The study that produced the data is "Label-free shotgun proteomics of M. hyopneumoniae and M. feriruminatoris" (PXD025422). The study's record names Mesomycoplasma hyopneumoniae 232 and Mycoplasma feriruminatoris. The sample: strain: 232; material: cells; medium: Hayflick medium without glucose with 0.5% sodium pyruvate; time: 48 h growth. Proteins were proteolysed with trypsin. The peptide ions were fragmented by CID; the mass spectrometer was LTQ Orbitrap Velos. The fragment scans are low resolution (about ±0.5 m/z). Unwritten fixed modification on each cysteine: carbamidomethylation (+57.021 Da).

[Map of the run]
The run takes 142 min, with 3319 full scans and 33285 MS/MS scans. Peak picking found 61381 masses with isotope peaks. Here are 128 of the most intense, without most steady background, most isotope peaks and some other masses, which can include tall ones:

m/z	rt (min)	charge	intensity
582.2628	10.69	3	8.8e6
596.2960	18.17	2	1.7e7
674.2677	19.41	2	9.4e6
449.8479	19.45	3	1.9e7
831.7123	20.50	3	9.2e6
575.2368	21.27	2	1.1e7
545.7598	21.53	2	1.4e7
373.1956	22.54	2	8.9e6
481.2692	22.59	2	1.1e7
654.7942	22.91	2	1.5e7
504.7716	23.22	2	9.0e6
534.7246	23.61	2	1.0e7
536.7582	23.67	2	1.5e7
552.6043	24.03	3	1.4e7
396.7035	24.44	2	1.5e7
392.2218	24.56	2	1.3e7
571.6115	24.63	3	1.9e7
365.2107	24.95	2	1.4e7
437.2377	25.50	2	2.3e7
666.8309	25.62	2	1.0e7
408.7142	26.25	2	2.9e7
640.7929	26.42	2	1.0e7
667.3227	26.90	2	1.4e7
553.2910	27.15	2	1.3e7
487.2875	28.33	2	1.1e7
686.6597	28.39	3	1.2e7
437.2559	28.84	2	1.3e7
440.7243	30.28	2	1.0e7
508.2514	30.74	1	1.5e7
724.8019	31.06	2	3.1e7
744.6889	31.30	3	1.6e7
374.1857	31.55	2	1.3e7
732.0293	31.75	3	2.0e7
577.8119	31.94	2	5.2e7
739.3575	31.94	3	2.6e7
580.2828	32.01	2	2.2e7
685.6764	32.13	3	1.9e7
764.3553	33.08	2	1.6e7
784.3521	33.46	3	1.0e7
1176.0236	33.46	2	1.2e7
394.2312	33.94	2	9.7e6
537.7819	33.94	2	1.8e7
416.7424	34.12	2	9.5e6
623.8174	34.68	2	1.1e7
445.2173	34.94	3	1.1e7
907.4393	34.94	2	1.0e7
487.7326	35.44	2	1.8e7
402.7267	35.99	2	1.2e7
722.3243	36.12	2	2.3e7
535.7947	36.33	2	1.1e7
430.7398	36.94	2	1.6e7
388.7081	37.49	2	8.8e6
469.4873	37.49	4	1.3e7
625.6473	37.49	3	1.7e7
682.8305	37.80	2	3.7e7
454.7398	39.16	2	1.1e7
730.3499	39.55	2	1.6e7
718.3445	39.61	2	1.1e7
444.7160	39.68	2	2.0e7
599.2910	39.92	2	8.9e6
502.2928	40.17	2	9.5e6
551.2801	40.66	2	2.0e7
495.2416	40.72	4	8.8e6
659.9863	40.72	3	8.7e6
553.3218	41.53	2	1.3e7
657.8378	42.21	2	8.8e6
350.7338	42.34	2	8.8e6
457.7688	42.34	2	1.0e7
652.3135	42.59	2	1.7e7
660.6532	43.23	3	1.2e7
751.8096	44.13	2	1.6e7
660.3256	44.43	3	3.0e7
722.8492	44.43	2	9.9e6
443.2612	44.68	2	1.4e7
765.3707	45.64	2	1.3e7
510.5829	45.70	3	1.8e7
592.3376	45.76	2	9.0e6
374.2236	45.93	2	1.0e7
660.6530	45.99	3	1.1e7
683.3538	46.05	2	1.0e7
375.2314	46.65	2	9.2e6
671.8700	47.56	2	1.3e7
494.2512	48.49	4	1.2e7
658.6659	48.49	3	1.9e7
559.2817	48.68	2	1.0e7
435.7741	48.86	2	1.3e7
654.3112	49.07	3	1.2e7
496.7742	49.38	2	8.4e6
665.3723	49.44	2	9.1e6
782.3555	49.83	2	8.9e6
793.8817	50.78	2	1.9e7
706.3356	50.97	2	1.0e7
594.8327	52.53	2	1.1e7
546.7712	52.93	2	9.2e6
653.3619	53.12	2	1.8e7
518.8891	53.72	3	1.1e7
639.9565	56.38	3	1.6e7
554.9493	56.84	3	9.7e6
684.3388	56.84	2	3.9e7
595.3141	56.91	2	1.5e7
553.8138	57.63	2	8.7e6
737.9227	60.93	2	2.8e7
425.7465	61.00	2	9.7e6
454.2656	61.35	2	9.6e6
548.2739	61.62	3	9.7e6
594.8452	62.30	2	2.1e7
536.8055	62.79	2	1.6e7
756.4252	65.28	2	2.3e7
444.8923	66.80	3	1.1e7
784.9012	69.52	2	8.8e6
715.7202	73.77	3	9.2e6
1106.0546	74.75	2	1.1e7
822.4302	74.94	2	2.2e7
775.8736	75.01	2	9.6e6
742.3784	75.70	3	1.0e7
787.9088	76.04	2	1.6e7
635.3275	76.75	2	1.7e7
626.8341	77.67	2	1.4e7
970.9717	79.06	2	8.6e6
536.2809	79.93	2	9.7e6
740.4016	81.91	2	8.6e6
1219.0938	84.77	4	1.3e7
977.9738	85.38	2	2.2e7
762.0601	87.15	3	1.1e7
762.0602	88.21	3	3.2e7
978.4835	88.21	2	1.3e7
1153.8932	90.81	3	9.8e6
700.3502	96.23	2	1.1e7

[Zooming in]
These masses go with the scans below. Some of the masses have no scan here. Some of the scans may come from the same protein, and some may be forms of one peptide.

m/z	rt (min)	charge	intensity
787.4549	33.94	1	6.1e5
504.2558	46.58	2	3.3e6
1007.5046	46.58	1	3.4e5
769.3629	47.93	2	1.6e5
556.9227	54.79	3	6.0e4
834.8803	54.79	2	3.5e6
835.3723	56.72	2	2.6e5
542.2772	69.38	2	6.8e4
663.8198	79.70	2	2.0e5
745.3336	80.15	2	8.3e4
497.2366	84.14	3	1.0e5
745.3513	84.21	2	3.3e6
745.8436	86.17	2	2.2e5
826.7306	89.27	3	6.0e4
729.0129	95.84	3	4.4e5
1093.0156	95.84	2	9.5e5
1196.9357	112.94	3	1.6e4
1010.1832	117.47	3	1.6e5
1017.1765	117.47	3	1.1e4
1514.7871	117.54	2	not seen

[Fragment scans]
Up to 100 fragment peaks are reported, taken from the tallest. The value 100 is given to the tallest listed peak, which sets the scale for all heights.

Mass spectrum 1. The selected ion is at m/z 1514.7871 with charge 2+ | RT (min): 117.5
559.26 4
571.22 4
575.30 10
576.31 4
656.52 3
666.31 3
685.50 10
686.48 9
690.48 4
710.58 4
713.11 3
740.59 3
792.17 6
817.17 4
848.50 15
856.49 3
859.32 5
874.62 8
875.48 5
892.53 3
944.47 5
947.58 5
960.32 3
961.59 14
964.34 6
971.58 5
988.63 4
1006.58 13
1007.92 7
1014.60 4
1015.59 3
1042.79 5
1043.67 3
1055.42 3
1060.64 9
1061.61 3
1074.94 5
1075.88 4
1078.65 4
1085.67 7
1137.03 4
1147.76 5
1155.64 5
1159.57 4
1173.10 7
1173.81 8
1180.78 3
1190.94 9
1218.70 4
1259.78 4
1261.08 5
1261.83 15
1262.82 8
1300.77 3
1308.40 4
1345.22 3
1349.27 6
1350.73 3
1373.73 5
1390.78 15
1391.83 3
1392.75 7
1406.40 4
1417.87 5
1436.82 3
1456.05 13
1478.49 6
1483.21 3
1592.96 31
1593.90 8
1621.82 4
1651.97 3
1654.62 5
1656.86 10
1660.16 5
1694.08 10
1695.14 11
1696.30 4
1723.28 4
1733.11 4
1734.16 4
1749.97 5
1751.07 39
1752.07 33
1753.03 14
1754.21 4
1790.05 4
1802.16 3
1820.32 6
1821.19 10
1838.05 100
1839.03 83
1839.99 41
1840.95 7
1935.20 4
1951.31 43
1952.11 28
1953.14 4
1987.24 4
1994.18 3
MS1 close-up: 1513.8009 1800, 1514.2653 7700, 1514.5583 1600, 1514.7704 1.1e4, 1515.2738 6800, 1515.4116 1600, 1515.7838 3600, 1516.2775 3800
Best candidate: NSLVSYDNLAISGTTTENWLYLLNPTK picked at isotope +1
Reliability: 70%
Alternative assignments: NSLVSYDN[Deamidated]LAISGTTTENWLYLLNPTK, 10%
Labelled peaks (best match):
y16 1838.05
y16 isotope 1839.03
y17 1951.31
y15 1751.07
y15 isotope 1752.07
y13 1592.96
y17 isotope 1952.11
y11 1390.78
y7 848.50
y10 1261.83
y8 961.59
b9 1006.58
y14 isotope 1695.14
y6 685.50
y14 1694.08
b11 1190.94
b10-NH3 1060.64
b11-NH3 or y21-H2O++ 1173.81
y10 isotope 1262.82
y13 isotope 1593.90
b17-NH3 1749.97
y9 1147.76
y11-NH3 1373.73
b14-H2O 1417.87
y15-H2O 1733.11
b12-H2O 1259.78
y15-H2O isotope 1734.16
b9-H2O 988.63
b10-NH3 isotope 1061.61
y11 isotope 1391.83

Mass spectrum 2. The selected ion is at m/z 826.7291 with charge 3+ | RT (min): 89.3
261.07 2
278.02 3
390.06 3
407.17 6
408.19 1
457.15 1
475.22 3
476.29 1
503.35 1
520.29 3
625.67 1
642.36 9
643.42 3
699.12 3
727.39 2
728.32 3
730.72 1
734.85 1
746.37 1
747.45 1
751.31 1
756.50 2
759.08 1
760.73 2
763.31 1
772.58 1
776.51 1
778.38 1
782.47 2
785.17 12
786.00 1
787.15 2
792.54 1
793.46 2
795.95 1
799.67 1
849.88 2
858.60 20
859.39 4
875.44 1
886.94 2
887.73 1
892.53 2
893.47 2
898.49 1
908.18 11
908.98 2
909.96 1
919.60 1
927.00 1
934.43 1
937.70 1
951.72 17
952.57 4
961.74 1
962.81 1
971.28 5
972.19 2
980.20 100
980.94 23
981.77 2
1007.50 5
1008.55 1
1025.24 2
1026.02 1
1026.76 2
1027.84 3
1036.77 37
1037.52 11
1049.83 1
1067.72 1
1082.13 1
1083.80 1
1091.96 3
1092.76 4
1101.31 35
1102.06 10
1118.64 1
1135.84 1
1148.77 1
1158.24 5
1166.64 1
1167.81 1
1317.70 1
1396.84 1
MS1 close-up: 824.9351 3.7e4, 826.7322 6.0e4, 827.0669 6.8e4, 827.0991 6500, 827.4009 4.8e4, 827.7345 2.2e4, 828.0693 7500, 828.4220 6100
Best candidate: YNEIGSVFGDFNKDSYPGLVEK
Reliability: 99%
Alternative assignments: none close
Labelled peaks:
y18++ 980.20
y19++ 1036.77
y20++ 1101.31
y15++ 858.60
y17++ 951.72
y14++ or b14-H2O++ 785.17
y16++ 908.18
y6 642.36
b3 407.17
y9 1007.50
y12++ 699.12
y20-H2O++ 1091.96
b3-NH3 390.06
y6 isotope 643.42
b2 278.02
b4 520.29
b8-NH3 893.47
b13-H2O++ 727.39
y13++ 756.50
y8 892.53
y9 isotope 1008.55
b3 isotope 408.19

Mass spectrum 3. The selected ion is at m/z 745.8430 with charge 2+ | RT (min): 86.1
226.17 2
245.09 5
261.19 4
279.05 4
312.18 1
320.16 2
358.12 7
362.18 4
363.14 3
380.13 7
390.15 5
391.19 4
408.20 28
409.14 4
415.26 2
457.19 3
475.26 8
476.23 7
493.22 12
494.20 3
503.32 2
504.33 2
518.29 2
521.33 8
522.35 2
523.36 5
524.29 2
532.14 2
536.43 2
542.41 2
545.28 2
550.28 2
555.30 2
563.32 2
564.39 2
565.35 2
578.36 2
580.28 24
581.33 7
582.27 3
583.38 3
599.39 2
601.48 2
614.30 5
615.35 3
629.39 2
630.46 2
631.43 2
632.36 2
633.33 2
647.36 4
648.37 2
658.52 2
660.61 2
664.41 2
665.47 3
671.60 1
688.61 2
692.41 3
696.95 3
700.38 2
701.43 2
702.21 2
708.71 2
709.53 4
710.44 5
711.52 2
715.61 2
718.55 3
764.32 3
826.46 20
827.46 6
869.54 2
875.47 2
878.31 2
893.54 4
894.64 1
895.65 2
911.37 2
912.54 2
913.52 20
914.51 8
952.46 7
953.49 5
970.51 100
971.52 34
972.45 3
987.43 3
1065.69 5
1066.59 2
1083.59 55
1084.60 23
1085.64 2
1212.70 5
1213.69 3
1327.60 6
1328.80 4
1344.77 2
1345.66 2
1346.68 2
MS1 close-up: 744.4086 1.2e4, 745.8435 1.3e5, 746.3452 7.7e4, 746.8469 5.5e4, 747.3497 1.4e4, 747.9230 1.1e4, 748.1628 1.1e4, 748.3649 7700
Best candidate: YN[Deamidated]EIGSVFGDFNK
Reliability: 98%
Alternative assignments: none close
Labelled peaks:
y9 970.51
y10 1083.59
y9 isotope 971.52
b3 or y3 408.20
y5 580.28
y10 isotope 1084.60
y8 913.52
y7 826.46
a4 493.22
y8 isotope 914.51
b4 521.33
y5 isotope 581.33
a3 380.13
y9-H2O 952.46
y7 isotope 827.46
y4 523.36
b3-H2O 390.15
y6-NH3 710.44
b2 279.05
b6-H2O 647.36
b8-H2O 893.54
b7 764.32
b6 665.47
b8 911.37
y12++ 664.41
y6-NH3 isotope 711.52
b4 isotope 522.35
b5 578.36
b4-H2O 503.32
a5 550.28
y5-NH3 563.32
y4 isotope 524.29
b8-H2O isotope 894.64

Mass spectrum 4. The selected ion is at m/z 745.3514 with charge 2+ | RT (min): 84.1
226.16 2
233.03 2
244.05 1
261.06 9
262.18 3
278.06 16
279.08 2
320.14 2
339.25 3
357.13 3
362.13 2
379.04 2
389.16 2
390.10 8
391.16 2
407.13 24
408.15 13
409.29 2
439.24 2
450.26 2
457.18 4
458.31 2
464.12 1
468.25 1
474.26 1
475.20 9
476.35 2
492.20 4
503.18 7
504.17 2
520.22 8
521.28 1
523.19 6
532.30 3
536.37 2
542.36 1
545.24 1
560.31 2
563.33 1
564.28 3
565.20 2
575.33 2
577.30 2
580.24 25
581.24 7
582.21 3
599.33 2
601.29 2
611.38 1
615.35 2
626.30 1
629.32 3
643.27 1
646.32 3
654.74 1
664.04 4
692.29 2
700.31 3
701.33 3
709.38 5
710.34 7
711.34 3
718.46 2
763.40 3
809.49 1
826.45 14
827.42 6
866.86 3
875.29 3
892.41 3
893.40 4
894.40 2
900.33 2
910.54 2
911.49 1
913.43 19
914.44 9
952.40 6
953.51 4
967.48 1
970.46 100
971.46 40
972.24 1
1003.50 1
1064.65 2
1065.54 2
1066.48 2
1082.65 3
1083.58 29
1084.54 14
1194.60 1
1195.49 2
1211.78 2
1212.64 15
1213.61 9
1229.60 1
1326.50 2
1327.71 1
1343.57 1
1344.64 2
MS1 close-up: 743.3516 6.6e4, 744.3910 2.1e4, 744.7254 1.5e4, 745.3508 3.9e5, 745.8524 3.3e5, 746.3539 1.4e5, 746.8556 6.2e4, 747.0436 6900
Compared with scan 3, this peptide measures about 0.98 Da lighter. The peaks in common include scan 3's y4, y5, y7, y8, y9 and y10.
Best candidate: YNEIGSVFGDFNK
Reliability: 99%
Alternative assignments: none close
Labelled peaks:
y9 970.46
y9 isotope 971.46
y10 1083.58
y5 580.24
b3 407.13
y8 913.43
b2 278.06
y11 1212.64
y7 826.45
y10 isotope 1084.54
y3 408.15
y11 isotope 1213.61
y8 isotope 914.44
b2-NH3 or y2 261.06
b3-NH3 390.10
b4 520.22
y5 isotope 581.24
y6-NH3 710.34
b4-NH3 503.18
y4 523.19
y9-H2O 952.40
y7 isotope 827.42
y6-H2O 709.38
y9-H2O isotope 953.51
y8++ 457.18
b8-NH3 893.40
a4 492.20
b8-H2O 892.41
y6-NH3 isotope 711.34
b7 763.40
b6-H2O 646.32
b8 910.54
a3 379.04
b5 577.30
b5-NH3 560.31
y3 isotope 409.29
b8-NH3 isotope 894.40
b4-NH3 isotope 504.17
b4 isotope 521.28
b8 isotope 911.49

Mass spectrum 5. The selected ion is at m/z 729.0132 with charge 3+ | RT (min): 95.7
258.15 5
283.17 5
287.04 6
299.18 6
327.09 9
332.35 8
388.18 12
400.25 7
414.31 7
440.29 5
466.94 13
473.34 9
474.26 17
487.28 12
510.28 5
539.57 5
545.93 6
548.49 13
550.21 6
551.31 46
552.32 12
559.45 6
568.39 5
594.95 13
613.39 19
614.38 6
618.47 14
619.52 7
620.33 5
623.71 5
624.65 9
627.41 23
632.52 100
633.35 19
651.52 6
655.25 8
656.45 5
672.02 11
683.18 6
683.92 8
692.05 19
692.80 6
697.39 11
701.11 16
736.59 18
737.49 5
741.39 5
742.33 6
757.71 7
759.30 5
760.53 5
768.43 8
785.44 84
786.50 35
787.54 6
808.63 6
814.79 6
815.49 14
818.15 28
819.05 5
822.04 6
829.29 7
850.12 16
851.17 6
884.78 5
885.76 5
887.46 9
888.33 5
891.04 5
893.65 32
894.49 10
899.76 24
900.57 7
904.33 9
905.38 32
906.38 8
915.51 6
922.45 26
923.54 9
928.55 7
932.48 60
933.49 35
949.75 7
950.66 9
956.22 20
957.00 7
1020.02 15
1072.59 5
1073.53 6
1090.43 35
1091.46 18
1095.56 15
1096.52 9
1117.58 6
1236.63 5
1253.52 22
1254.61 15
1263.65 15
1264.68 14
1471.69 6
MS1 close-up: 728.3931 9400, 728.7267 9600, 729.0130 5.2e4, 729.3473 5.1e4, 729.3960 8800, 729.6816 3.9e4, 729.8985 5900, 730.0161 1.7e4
Best candidate: DGNLSGQSYPAYFAYYLQK
Reliability: 99%
Alternative assignments: none close
Labelled peaks:
y10++ 632.52
y6 785.44
y7 932.48
y4 551.31
y6 isotope 786.50
b11 1090.43
y7 isotope 933.49
y15++ 893.65
b15++ 818.15
b9 922.45
b16++ 899.76
b12++ 627.41
b12 1253.52
b17++ 956.22
b14++ 736.59
b11 isotope 1091.46
b13++ 701.11
y14++ 850.12
y10 1263.65
b12 isotope 1254.61
b18++ 1020.02
y8 1095.56
y10 isotope 1264.68
b12-H2O++ 618.47
y7++ 466.94
y8++ 548.49
y4 isotope 552.32
y3 388.18
b5 487.28
y5-NH3 697.39
y8 isotope 1096.52
b9-H2O 904.33
b9 isotope 923.54
b7-NH3 655.25
y6-NH3 768.43
b4 400.25
b14 1471.69
b11++ 545.93
b8-NH3 742.33
y7-NH3 915.51
b3 287.04
b10++ 510.28
y2-NH3 258.15
b8 759.30
b8-H2O 741.39

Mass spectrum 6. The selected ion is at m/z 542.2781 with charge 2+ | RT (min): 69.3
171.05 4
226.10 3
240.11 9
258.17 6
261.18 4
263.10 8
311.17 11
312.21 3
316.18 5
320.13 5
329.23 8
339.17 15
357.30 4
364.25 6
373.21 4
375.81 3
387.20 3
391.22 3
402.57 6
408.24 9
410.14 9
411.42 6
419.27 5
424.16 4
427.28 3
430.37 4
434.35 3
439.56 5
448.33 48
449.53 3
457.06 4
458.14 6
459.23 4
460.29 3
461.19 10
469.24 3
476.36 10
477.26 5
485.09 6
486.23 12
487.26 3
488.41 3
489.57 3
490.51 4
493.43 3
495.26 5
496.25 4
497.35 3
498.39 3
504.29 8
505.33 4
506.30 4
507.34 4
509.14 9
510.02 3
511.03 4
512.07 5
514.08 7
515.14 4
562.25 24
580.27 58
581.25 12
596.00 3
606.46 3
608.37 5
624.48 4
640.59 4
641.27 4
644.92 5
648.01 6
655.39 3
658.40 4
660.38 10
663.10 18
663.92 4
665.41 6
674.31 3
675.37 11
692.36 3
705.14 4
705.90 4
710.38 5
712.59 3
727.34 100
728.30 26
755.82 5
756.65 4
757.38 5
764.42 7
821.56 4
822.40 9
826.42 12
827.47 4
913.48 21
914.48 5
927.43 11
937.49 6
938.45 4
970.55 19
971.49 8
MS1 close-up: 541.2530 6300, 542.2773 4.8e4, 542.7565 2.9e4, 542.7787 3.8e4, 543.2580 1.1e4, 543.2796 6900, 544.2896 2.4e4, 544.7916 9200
Against scan 4, the neutral mass is about 406.15 Da lighter. Shared peaks include that scan's y3, y5, y7, y8 and y9. Moved by the same mass: that scan's b5 to 171.05 (b2 here), b7 to 357.30 (b4 here), b8 to 504.29 (b5 here).
Best candidate: IGSVFGDFNK
Reliability: 99%
Alternative assignments: none close
Labelled peaks:
y6 727.34
y5 580.27
y8-H2O++ 448.33
y6 isotope 728.30
y5-H2O 562.25
y8 913.48
y9 970.55
b4-H2O 339.17
y7 826.42
b5-H2O or y9++ 486.23
y5 isotope 581.25
y3 408.24
b3-H2O 240.11
y9 isotope 971.49
a4 329.23
b5 504.29
b3 258.17
b9 937.49
y8 isotope 914.48
b2 171.05
b4 357.30
y7 isotope 827.47
b9 isotope 938.45
y2 261.18
b7-H2O 658.40
y3-NH3 391.22

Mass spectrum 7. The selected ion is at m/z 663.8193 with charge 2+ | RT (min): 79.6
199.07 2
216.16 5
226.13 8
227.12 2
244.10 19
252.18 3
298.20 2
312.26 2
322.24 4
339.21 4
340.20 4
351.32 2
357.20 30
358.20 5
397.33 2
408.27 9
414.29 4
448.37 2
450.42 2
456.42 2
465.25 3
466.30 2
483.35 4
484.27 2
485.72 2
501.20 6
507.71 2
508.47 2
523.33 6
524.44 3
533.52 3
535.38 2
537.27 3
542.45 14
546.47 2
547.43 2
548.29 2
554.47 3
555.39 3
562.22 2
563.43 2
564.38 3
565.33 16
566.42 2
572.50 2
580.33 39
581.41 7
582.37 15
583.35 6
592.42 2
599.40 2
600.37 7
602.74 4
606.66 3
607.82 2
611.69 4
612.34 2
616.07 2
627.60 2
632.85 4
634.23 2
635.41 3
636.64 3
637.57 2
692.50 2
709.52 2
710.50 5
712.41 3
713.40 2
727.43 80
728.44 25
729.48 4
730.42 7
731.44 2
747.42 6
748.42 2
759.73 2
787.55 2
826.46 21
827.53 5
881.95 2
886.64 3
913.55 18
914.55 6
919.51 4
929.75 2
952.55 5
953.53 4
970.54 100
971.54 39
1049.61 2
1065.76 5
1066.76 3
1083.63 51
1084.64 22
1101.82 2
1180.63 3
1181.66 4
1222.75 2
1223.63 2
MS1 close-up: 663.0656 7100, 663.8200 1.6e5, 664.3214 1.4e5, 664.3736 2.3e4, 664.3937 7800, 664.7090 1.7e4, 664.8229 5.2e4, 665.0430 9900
Against scan 4, this peptide measures about 163.06 Da lighter. Recurring here: that scan's y3, y4, y5, y7, y8, y9 and y10. Shifted by that mass: scan 4's b3 to 244.10 (b2 here), b4 to 357.20 (b3 here), b5 to 414.29 (b4 here), b7 to 600.37 (b6 here), b8 to 747.42 (b7 here).
Best candidate: NEIGSVFGDFNK
Reliability: 99%
Alternative assignments: none close
Labelled peaks:
y9 970.54
y6 727.43
y10 1083.63
y9 isotope 971.54
y5 580.33
b3 357.20
y6 isotope 728.44
y10 isotope 1084.64
y7 826.46
b2 244.10
y8 913.55
b6-H2O 582.37
y10++ 542.45
y3 408.27
b2-H2O 226.13
b7-NH3 730.42
b6 600.37
y5 isotope 581.41
y8 isotope 914.55
b7 747.42
b5 501.20
y4 523.33
y9-H2O 952.55
a2 216.16
b3 isotope 358.20
y7 isotope 827.53
b4 414.29
b3-H2O 339.21
b9 919.51
b5-H2O 483.35
b11 1180.63
y4 isotope 524.44
b7 isotope 748.42
b10-NH3 1049.61
b7-NH3 isotope 731.44

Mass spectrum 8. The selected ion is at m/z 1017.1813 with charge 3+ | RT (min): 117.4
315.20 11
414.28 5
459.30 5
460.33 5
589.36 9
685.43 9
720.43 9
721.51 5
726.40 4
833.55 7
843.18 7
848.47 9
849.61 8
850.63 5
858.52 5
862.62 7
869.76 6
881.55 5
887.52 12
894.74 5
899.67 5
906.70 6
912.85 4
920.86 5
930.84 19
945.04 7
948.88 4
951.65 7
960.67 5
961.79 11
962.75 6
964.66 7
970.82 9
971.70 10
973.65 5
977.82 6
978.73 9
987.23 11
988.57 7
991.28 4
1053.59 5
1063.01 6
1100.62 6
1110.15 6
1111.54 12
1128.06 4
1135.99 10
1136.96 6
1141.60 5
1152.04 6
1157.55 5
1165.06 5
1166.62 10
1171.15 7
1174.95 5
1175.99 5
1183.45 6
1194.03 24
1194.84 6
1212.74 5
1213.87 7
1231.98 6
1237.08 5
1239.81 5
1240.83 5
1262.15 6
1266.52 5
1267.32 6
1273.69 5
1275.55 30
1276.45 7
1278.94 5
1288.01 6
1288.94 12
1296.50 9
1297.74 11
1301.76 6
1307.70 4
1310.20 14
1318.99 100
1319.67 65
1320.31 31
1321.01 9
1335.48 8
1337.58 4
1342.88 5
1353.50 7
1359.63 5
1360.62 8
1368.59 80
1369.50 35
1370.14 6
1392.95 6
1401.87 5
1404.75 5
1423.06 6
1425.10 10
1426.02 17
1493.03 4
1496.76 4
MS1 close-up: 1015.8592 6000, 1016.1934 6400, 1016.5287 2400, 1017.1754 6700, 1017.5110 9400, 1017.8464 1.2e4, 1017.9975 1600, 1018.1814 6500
Best candidate: NSLVSYDNLAISGTTTENWLYLLNPTK and a sodium ion in place of a proton (+21.982 Da), position not fixed by the fragments
Reliability: 90%
Alternative assignments: none close
Labelled peaks:
y23++ 1318.99
y24++ 1368.59
y22++ 1275.55
y21++ 1194.03
y16++ 930.84
y17++ 987.23
b3 315.20
y8 961.79
y20++ 1135.99
y25++ 1425.10
y7 848.47
b23++ 1296.50
y6 685.43
y8 isotope 962.75
b4 414.28
y14++ 858.52
y4 459.30

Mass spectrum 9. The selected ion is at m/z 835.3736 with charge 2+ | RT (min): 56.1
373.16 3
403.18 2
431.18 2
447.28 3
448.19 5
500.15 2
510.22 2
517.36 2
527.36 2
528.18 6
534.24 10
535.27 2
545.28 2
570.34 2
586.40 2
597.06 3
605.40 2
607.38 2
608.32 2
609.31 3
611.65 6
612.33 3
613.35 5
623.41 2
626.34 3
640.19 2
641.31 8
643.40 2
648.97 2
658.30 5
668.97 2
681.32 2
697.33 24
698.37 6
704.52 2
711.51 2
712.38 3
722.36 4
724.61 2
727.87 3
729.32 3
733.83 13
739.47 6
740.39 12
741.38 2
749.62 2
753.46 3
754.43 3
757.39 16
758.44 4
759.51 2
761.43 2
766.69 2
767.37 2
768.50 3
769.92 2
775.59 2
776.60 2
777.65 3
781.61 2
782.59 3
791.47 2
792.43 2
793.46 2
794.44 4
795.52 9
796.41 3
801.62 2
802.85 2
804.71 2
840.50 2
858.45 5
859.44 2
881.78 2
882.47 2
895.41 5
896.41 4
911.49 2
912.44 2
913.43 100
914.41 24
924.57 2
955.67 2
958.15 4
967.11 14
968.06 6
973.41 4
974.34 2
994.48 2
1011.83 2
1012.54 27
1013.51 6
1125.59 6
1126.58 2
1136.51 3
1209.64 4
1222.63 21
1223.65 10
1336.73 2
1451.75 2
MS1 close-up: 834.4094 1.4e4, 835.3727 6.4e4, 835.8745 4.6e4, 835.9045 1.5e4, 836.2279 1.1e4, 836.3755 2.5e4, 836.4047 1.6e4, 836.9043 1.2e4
Best candidate: MSDNPLVTN[Deamidated]YSGNEK
Reliability: 98%
Alternative assignments: none close
Labelled peaks:
y8 913.43
y9 1012.54
y6 697.33
y8 isotope 914.41
y11 1222.63
b7 757.39
b7-NH3 740.39
y5 534.24
b6-NH3 641.31
b7-H2O 739.47
y10 1125.59
y9 isotope 1013.51
b5-NH3 528.18
y6 isotope 698.37
y8-H2O 895.41
b6 658.30
b4 448.19
b8 858.45
y7-H2O 794.44
b9 973.41
b7 isotope 758.44
y3-NH3 373.16
b10 1136.51
y4 447.28
y14++ 769.92
b7-NH3 isotope 741.38
y9-H2O 994.48
y12++ 668.97
b5-H2O 527.36
b8-H2O 840.50
y10 isotope 1126.58
b8 isotope 859.44
b9 isotope 974.34
y5 isotope 535.27

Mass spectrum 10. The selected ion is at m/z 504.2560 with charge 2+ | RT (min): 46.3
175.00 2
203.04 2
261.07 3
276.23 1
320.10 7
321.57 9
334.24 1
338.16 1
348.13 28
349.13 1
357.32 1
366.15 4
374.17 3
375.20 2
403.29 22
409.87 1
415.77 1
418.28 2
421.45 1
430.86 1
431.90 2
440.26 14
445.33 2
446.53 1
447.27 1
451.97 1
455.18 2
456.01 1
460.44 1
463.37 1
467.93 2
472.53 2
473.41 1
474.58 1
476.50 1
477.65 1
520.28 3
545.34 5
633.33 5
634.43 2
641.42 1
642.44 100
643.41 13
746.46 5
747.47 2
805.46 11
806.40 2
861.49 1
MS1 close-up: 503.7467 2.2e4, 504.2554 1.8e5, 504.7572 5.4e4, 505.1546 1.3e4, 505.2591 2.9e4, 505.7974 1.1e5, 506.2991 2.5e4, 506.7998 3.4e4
Best candidate: DSYPGLVEK
Reliability: 99%
Alternative assignments: none close
Labelled peaks:
y6 642.44
b3-H2O 348.13
y7++ 403.29
y6 isotope 643.41
y7 805.46
y6++ 321.57
y5 545.34
b6 633.33
b3 366.15
b5 520.28
y3 375.20
y7 isotope 806.40
b6 isotope 634.43

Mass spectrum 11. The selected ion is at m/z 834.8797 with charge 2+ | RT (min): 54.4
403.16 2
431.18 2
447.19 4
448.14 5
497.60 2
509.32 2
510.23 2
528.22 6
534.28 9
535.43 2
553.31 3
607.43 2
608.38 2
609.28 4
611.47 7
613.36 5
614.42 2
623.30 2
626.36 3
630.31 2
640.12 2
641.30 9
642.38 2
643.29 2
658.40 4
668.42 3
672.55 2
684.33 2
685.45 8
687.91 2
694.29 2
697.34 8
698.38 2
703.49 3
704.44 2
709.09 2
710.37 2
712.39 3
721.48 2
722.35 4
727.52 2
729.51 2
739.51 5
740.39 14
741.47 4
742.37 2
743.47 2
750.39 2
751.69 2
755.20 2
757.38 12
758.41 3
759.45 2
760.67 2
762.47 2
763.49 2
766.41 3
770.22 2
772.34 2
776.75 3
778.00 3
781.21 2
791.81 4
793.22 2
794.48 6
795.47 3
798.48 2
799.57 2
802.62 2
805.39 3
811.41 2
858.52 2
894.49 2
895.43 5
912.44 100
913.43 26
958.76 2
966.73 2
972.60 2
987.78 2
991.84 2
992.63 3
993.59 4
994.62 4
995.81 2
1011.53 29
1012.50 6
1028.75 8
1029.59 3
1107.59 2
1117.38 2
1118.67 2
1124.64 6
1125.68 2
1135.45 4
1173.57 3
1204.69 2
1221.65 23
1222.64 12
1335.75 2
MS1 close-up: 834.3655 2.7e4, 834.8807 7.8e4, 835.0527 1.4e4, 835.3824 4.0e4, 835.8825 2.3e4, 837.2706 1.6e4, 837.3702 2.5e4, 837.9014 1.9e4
Against scan 9, the neutral mass is about 0.99 Da lighter. Recurring here: that scan's b4, b6, b7, b8, y4, y5 and y6.
Best candidate: MSDNPLVTNYSGNEK
Reliability: 99%
Alternative assignments: none close
Labelled peaks:
y8 912.44
y9 1011.53
y8 isotope 913.43
y11 1221.65
b7-NH3 740.39
b7 757.38
b6-NH3 641.30
y5 534.28
y6 697.34
y10 1124.64
b5-NH3 528.22
y9 isotope 1012.50
y8-NH3 895.43
b4 448.14
b6 658.40
y9-H2O 993.59
b7-NH3 isotope 741.47
b10 1135.45
y4 447.19
y12++ 668.42
b7 isotope 758.41
b8 858.52
y8-H2O 894.49
a6 630.31
y10 isotope 1125.68
y12 1335.75
y5 isotope 535.43
b6-NH3 isotope 642.38
y6 isotope 698.38

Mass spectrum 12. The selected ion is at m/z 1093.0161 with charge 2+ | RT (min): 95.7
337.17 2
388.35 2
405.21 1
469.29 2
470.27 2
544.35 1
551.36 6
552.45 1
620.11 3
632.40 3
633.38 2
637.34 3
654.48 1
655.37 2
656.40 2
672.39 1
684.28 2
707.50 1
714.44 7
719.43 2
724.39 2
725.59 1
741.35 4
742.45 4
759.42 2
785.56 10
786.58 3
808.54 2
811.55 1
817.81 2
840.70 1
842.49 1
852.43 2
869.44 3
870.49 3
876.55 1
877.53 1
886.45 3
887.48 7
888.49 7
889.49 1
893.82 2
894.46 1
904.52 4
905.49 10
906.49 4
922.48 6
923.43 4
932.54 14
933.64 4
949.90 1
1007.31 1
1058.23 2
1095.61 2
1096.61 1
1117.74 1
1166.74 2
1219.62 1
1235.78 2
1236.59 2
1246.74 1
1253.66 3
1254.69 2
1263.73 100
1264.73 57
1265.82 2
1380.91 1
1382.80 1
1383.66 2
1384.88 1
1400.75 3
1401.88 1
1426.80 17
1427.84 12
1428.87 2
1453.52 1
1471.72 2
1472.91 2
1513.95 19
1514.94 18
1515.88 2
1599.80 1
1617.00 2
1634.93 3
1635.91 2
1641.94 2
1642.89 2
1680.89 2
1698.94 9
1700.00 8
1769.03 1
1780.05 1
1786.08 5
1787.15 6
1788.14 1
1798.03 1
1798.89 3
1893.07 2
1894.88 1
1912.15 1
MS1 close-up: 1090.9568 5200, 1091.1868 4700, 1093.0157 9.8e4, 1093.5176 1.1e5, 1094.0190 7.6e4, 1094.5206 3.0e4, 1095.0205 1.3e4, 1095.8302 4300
Same neutral mass as scan 5, in a different charge state and at about the same time. Shared peaks include that scan's b8, b9, b12, y4, y6, y7, y10 and y10++.
Best candidate: DGNLSGQSYPAYFAYYLQK
Reliability: 99%
Alternative assignments: none close
Labelled peaks:
y10 1263.73
y10 isotope 1264.73
y12 1513.95
y12 isotope 1514.94
y11 1426.80
y7 932.54
y11 isotope 1427.84
b9-NH3 905.49
y6 785.56
y14 1698.94
y14 isotope 1700.00
y5 714.44
y15 isotope 1787.15
b9 922.48
y4 551.36
y15 1786.08
b9 isotope 923.43
y7 isotope 933.64
b9-H2O 904.52
b8-H2O 741.35
b9-NH3 isotope 906.49
y10++ 632.40
b12 1253.66
b15 1634.93
b13 1400.75
y6 isotope 786.58
b5-NH3 470.27
b15 isotope 1635.91
y13 1641.94
b8 759.42
b13-NH3 1383.66
y9 1166.74
b7-NH3 655.37
b12 isotope 1254.69
y13 isotope 1642.89
y4 isotope 552.45
b13 isotope 1401.88

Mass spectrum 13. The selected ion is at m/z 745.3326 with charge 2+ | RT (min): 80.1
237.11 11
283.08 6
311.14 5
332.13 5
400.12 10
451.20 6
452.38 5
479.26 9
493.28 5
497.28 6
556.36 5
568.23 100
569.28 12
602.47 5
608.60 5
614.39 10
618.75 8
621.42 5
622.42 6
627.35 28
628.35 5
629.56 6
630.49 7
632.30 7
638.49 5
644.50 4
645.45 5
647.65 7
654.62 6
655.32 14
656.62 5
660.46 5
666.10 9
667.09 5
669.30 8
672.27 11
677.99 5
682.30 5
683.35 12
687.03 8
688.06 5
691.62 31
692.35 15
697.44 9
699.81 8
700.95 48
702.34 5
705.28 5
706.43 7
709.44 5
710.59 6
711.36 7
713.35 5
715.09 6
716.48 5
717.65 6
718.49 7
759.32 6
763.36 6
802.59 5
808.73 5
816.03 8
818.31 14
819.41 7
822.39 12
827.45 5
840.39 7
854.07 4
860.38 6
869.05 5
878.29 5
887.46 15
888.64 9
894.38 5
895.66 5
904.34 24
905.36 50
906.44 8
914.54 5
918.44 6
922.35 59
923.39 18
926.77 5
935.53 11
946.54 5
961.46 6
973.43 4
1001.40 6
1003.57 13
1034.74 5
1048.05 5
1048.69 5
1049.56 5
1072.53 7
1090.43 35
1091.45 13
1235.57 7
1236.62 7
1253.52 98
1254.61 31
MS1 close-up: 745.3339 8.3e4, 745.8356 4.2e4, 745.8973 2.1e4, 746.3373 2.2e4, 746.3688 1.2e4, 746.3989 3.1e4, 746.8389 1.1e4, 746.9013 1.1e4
Relative to scan 12, this peptide measures about 695.37 Da lighter. The peaks in common include that scan's b8, b9 and b12. Moved by the same mass: scan 12's y7 to 237.11 (y2 here), y10 to 568.23 (y5 here), y12 to 818.31 (y7 here), y14 to 1003.57 (y9 here), y15 to 1090.43 (y10 here).
Best candidate: DGNLSGQSYPAYFA
Reliability: 99%
Alternative assignments: none close
Labelled peaks:
y5 568.23
b12 1253.52
b9 922.35
b9-NH3 905.36
y10 1090.43
b12 isotope 1254.61
b9-H2O 904.34
b9 isotope 923.39
y7 818.31
b7-NH3 655.32
y10 isotope 1091.45
y9 1003.57
y5 isotope 569.28
y2 237.11
b7 672.27
y3 or b4 400.12
b9-NH3 isotope 906.44
b12-H2O 1235.57
y7 isotope 819.41
b10-H2O 1001.40
b8 759.32
y6-H2O 713.35
a9 894.38

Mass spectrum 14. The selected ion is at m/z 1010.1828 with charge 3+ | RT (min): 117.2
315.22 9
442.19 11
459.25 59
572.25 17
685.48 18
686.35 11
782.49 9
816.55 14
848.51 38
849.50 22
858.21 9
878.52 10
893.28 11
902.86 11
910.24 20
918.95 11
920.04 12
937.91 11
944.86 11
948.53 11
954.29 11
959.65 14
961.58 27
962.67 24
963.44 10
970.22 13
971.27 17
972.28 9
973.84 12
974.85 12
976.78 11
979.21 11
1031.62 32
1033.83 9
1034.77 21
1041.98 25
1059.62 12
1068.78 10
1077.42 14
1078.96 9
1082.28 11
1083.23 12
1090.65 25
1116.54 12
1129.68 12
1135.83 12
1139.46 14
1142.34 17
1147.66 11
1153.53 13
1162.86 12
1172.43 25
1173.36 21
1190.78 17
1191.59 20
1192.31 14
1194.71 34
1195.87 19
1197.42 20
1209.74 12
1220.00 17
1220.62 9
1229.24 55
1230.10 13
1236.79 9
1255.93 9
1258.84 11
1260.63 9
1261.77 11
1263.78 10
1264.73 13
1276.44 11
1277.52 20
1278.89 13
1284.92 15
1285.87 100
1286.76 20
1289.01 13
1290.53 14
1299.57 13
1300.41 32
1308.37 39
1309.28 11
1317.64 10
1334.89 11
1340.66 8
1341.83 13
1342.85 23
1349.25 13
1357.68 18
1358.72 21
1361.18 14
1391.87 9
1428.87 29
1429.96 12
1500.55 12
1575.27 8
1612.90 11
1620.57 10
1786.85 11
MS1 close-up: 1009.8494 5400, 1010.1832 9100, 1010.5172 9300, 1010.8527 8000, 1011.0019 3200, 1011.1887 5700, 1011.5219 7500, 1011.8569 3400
Compared with scan 8, this peptide measures about 21.00 Da lighter. Recurring here: that scan's b3, y4, y6, y7 and y8. Moved by the same mass, divided by the ion's charge: scan 8's b23++ to 1285.87, y16++ to 920.04, y17++ to 976.78, y22++ to 1264.73, y23++ to 1308.37.
Best candidate: NSLVSYDNLAISGTTTEN[Deamidated]WLYLLNPTK
Reliability: 90%
Alternative assignments: none close
Labelled peaks:
b23++ 1285.87
y4 459.25
b22++ 1229.24
y23++ 1308.37
y7 848.51
y8 961.58
b24++ 1342.85
y7 isotope 849.50
b19++ 1034.77
b12 1277.52
y6 685.48
y24++ 1357.68
b11 1190.78
y5 572.25
b10 1077.42
y22++ 1264.73
y16++ 920.04
y9-H2O 1129.68
y9 1147.66
y4-NH3 442.19
b8 893.28
y17++ 976.78
y19++ 1068.78
b3 315.22
y11 1391.87
b12-NH3 1260.63

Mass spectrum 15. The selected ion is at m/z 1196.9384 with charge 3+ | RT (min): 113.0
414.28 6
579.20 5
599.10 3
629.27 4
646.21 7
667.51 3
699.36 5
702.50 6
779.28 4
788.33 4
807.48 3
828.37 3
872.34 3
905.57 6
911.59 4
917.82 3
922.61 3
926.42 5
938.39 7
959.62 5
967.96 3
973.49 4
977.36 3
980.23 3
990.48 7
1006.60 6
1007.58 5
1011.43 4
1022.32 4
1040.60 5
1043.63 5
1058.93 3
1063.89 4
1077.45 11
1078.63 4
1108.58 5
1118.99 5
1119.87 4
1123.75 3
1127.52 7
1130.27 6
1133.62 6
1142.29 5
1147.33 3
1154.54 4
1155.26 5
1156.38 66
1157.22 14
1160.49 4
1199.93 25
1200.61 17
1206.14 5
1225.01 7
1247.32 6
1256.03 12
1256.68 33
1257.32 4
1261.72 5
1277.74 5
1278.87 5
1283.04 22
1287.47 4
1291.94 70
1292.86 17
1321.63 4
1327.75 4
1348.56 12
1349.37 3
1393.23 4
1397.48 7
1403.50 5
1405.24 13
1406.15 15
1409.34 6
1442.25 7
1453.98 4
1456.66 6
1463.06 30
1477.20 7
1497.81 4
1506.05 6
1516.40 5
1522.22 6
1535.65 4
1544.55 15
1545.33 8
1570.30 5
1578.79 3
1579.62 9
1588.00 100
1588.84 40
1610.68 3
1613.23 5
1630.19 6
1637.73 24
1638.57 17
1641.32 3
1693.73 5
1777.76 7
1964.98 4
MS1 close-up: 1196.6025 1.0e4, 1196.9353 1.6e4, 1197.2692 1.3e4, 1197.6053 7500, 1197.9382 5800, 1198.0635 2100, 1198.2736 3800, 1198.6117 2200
Best candidate: NSLVSYDNLAISGTTTENWLYLLNPTKYPN[Deamidated]GK picked at isotope +1
Reliability: 40%
Alternative assignments: NSLVSYDN[Deamidated]LAISGTTTENWLYLLNPTKYPN[Deamidated]GK, 30%; NSLVSYDNLAISGTTTENWLYLLN[Deamidated]PTKYPN[Deamidated]GK, 5%
Labelled peaks (best match):
y28++ 1588.00
y23++ 1291.94
y20++ 1156.38
y26++ 1463.06
y21++ 1199.93
b16 1637.73
y23-H2O++ or y23-NH3++ 1283.04
b16 isotope 1638.57
y27++ 1544.55
y25++ 1405.24
y22++ 1256.03
y24++ 1348.56
b10 1077.45
y19++ 1127.52
y8 905.57
b9 1006.60
b4 414.28
y5 579.20
b12 1277.74
b9 isotope 1007.58
b10 isotope 1078.63
b7 779.28

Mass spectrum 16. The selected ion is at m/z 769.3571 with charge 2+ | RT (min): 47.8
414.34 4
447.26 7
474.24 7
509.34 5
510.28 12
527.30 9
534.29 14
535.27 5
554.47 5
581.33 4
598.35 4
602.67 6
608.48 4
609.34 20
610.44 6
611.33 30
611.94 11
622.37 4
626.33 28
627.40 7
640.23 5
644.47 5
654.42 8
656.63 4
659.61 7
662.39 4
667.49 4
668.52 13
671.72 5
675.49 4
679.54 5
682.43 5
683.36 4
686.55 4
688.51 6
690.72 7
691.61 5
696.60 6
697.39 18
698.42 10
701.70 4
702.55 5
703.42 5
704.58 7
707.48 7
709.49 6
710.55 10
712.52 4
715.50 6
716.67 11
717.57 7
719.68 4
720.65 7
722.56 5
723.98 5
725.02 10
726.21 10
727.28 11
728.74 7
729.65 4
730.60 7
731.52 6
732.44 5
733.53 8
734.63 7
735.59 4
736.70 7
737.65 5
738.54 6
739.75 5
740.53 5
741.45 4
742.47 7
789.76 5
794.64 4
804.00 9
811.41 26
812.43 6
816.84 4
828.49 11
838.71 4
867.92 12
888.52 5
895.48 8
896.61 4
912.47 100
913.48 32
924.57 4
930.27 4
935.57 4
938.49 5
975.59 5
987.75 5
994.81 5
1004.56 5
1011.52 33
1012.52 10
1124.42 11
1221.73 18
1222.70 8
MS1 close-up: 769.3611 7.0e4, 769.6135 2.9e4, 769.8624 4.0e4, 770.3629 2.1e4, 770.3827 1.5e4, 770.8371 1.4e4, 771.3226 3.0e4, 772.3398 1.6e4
Compared with scan 11, this peptide measures about 131.05 Da lighter. The peaks in common include that scan's y4, y5, y6, y8, y9, y11 and y12++. Shifted by that mass: scan 11's b6 to 527.30 (b5 here), b7 to 626.33 (b6 here), b8 to 727.28 (b7 here), b10 to 1004.56 (b9 here).
Best candidate: SDNPLVTNYSGNEK
Reliability: 99%
Alternative assignments: none close
Labelled peaks:
y8 912.47
y9 1011.52
y8 isotope 913.48
y11++ 611.33
b6 626.33
y7 811.41
b6-NH3 609.34
y6 697.39
y11 1221.73
y5 534.29
y12++ 668.52
b5-NH3 510.28
b7 727.28
y13++ 726.21
y6 isotope 698.42
y9 isotope 1012.52
b5 527.30
y11 isotope 1222.70
y4 447.26
b6 isotope 627.40
b6-NH3 isotope 610.44
y7 isotope 812.43
b7-H2O 709.49
b9 1004.56
y5 isotope 535.27
b5-H2O 509.34
a6 598.35

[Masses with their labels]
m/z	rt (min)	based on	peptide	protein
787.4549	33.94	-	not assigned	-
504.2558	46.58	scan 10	DSYPGLVEK	p65
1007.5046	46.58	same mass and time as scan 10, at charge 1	DSYPGLVEK	p65
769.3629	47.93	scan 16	SDNPLVTNYSGNEK	p65
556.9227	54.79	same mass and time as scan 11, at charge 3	MSDNPLVTNYSGNEK	p65
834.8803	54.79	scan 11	MSDNPLVTNYSGNEK	p65
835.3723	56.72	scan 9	MSDNPLVTN[Deamidated]YSGNEK	p65
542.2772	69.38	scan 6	IGSVFGDFNK	p65
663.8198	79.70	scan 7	NEIGSVFGDFNK	p65
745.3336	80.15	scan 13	DGNLSGQSYPAYFA	p65
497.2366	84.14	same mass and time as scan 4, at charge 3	YNEIGSVFGDFNK	p65
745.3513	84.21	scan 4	YNEIGSVFGDFNK	p65
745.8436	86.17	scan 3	YN[Deamidated]EIGSVFGDFNK	p65
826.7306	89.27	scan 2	YNEIGSVFGDFNKDSYPGLVEK	p65
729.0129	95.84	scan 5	DGNLSGQSYPAYFAYYLQK	p65
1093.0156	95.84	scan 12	DGNLSGQSYPAYFAYYLQK	p65
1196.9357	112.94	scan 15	NSLVSYDNLAISGTTTENWLYLLNPTKYPN[Deamidated]GK picked at isotope +1 (only a guess)	p65, if the peptide is right
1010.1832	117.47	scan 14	NSLVSYDNLAISGTTTEN[Deamidated]WLYLLNPTK	p65
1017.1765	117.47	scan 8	NSLVSYDNLAISGTTTENWLYLLNPTK with a sodium ion in place of a proton (+21.982 Da) (unlocalised)	p65
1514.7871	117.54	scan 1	NSLVSYDNLAISGTTTENWLYLLNPTK picked at isotope +1 (uncertain)	p65

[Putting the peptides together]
- Scans 1, 2, 3, 4, 5, 6, 7, 8, 9, 10, 11, 12, 13, 14 and 16: 10 peptides of Surface lipoprotein (p65, Q5ZZN0, Mesomycoplasma hyopneumoniae). These scans cover residues 68-86, 90-116 and 122-158 of its 627 residues. Scan 15 may belong here too.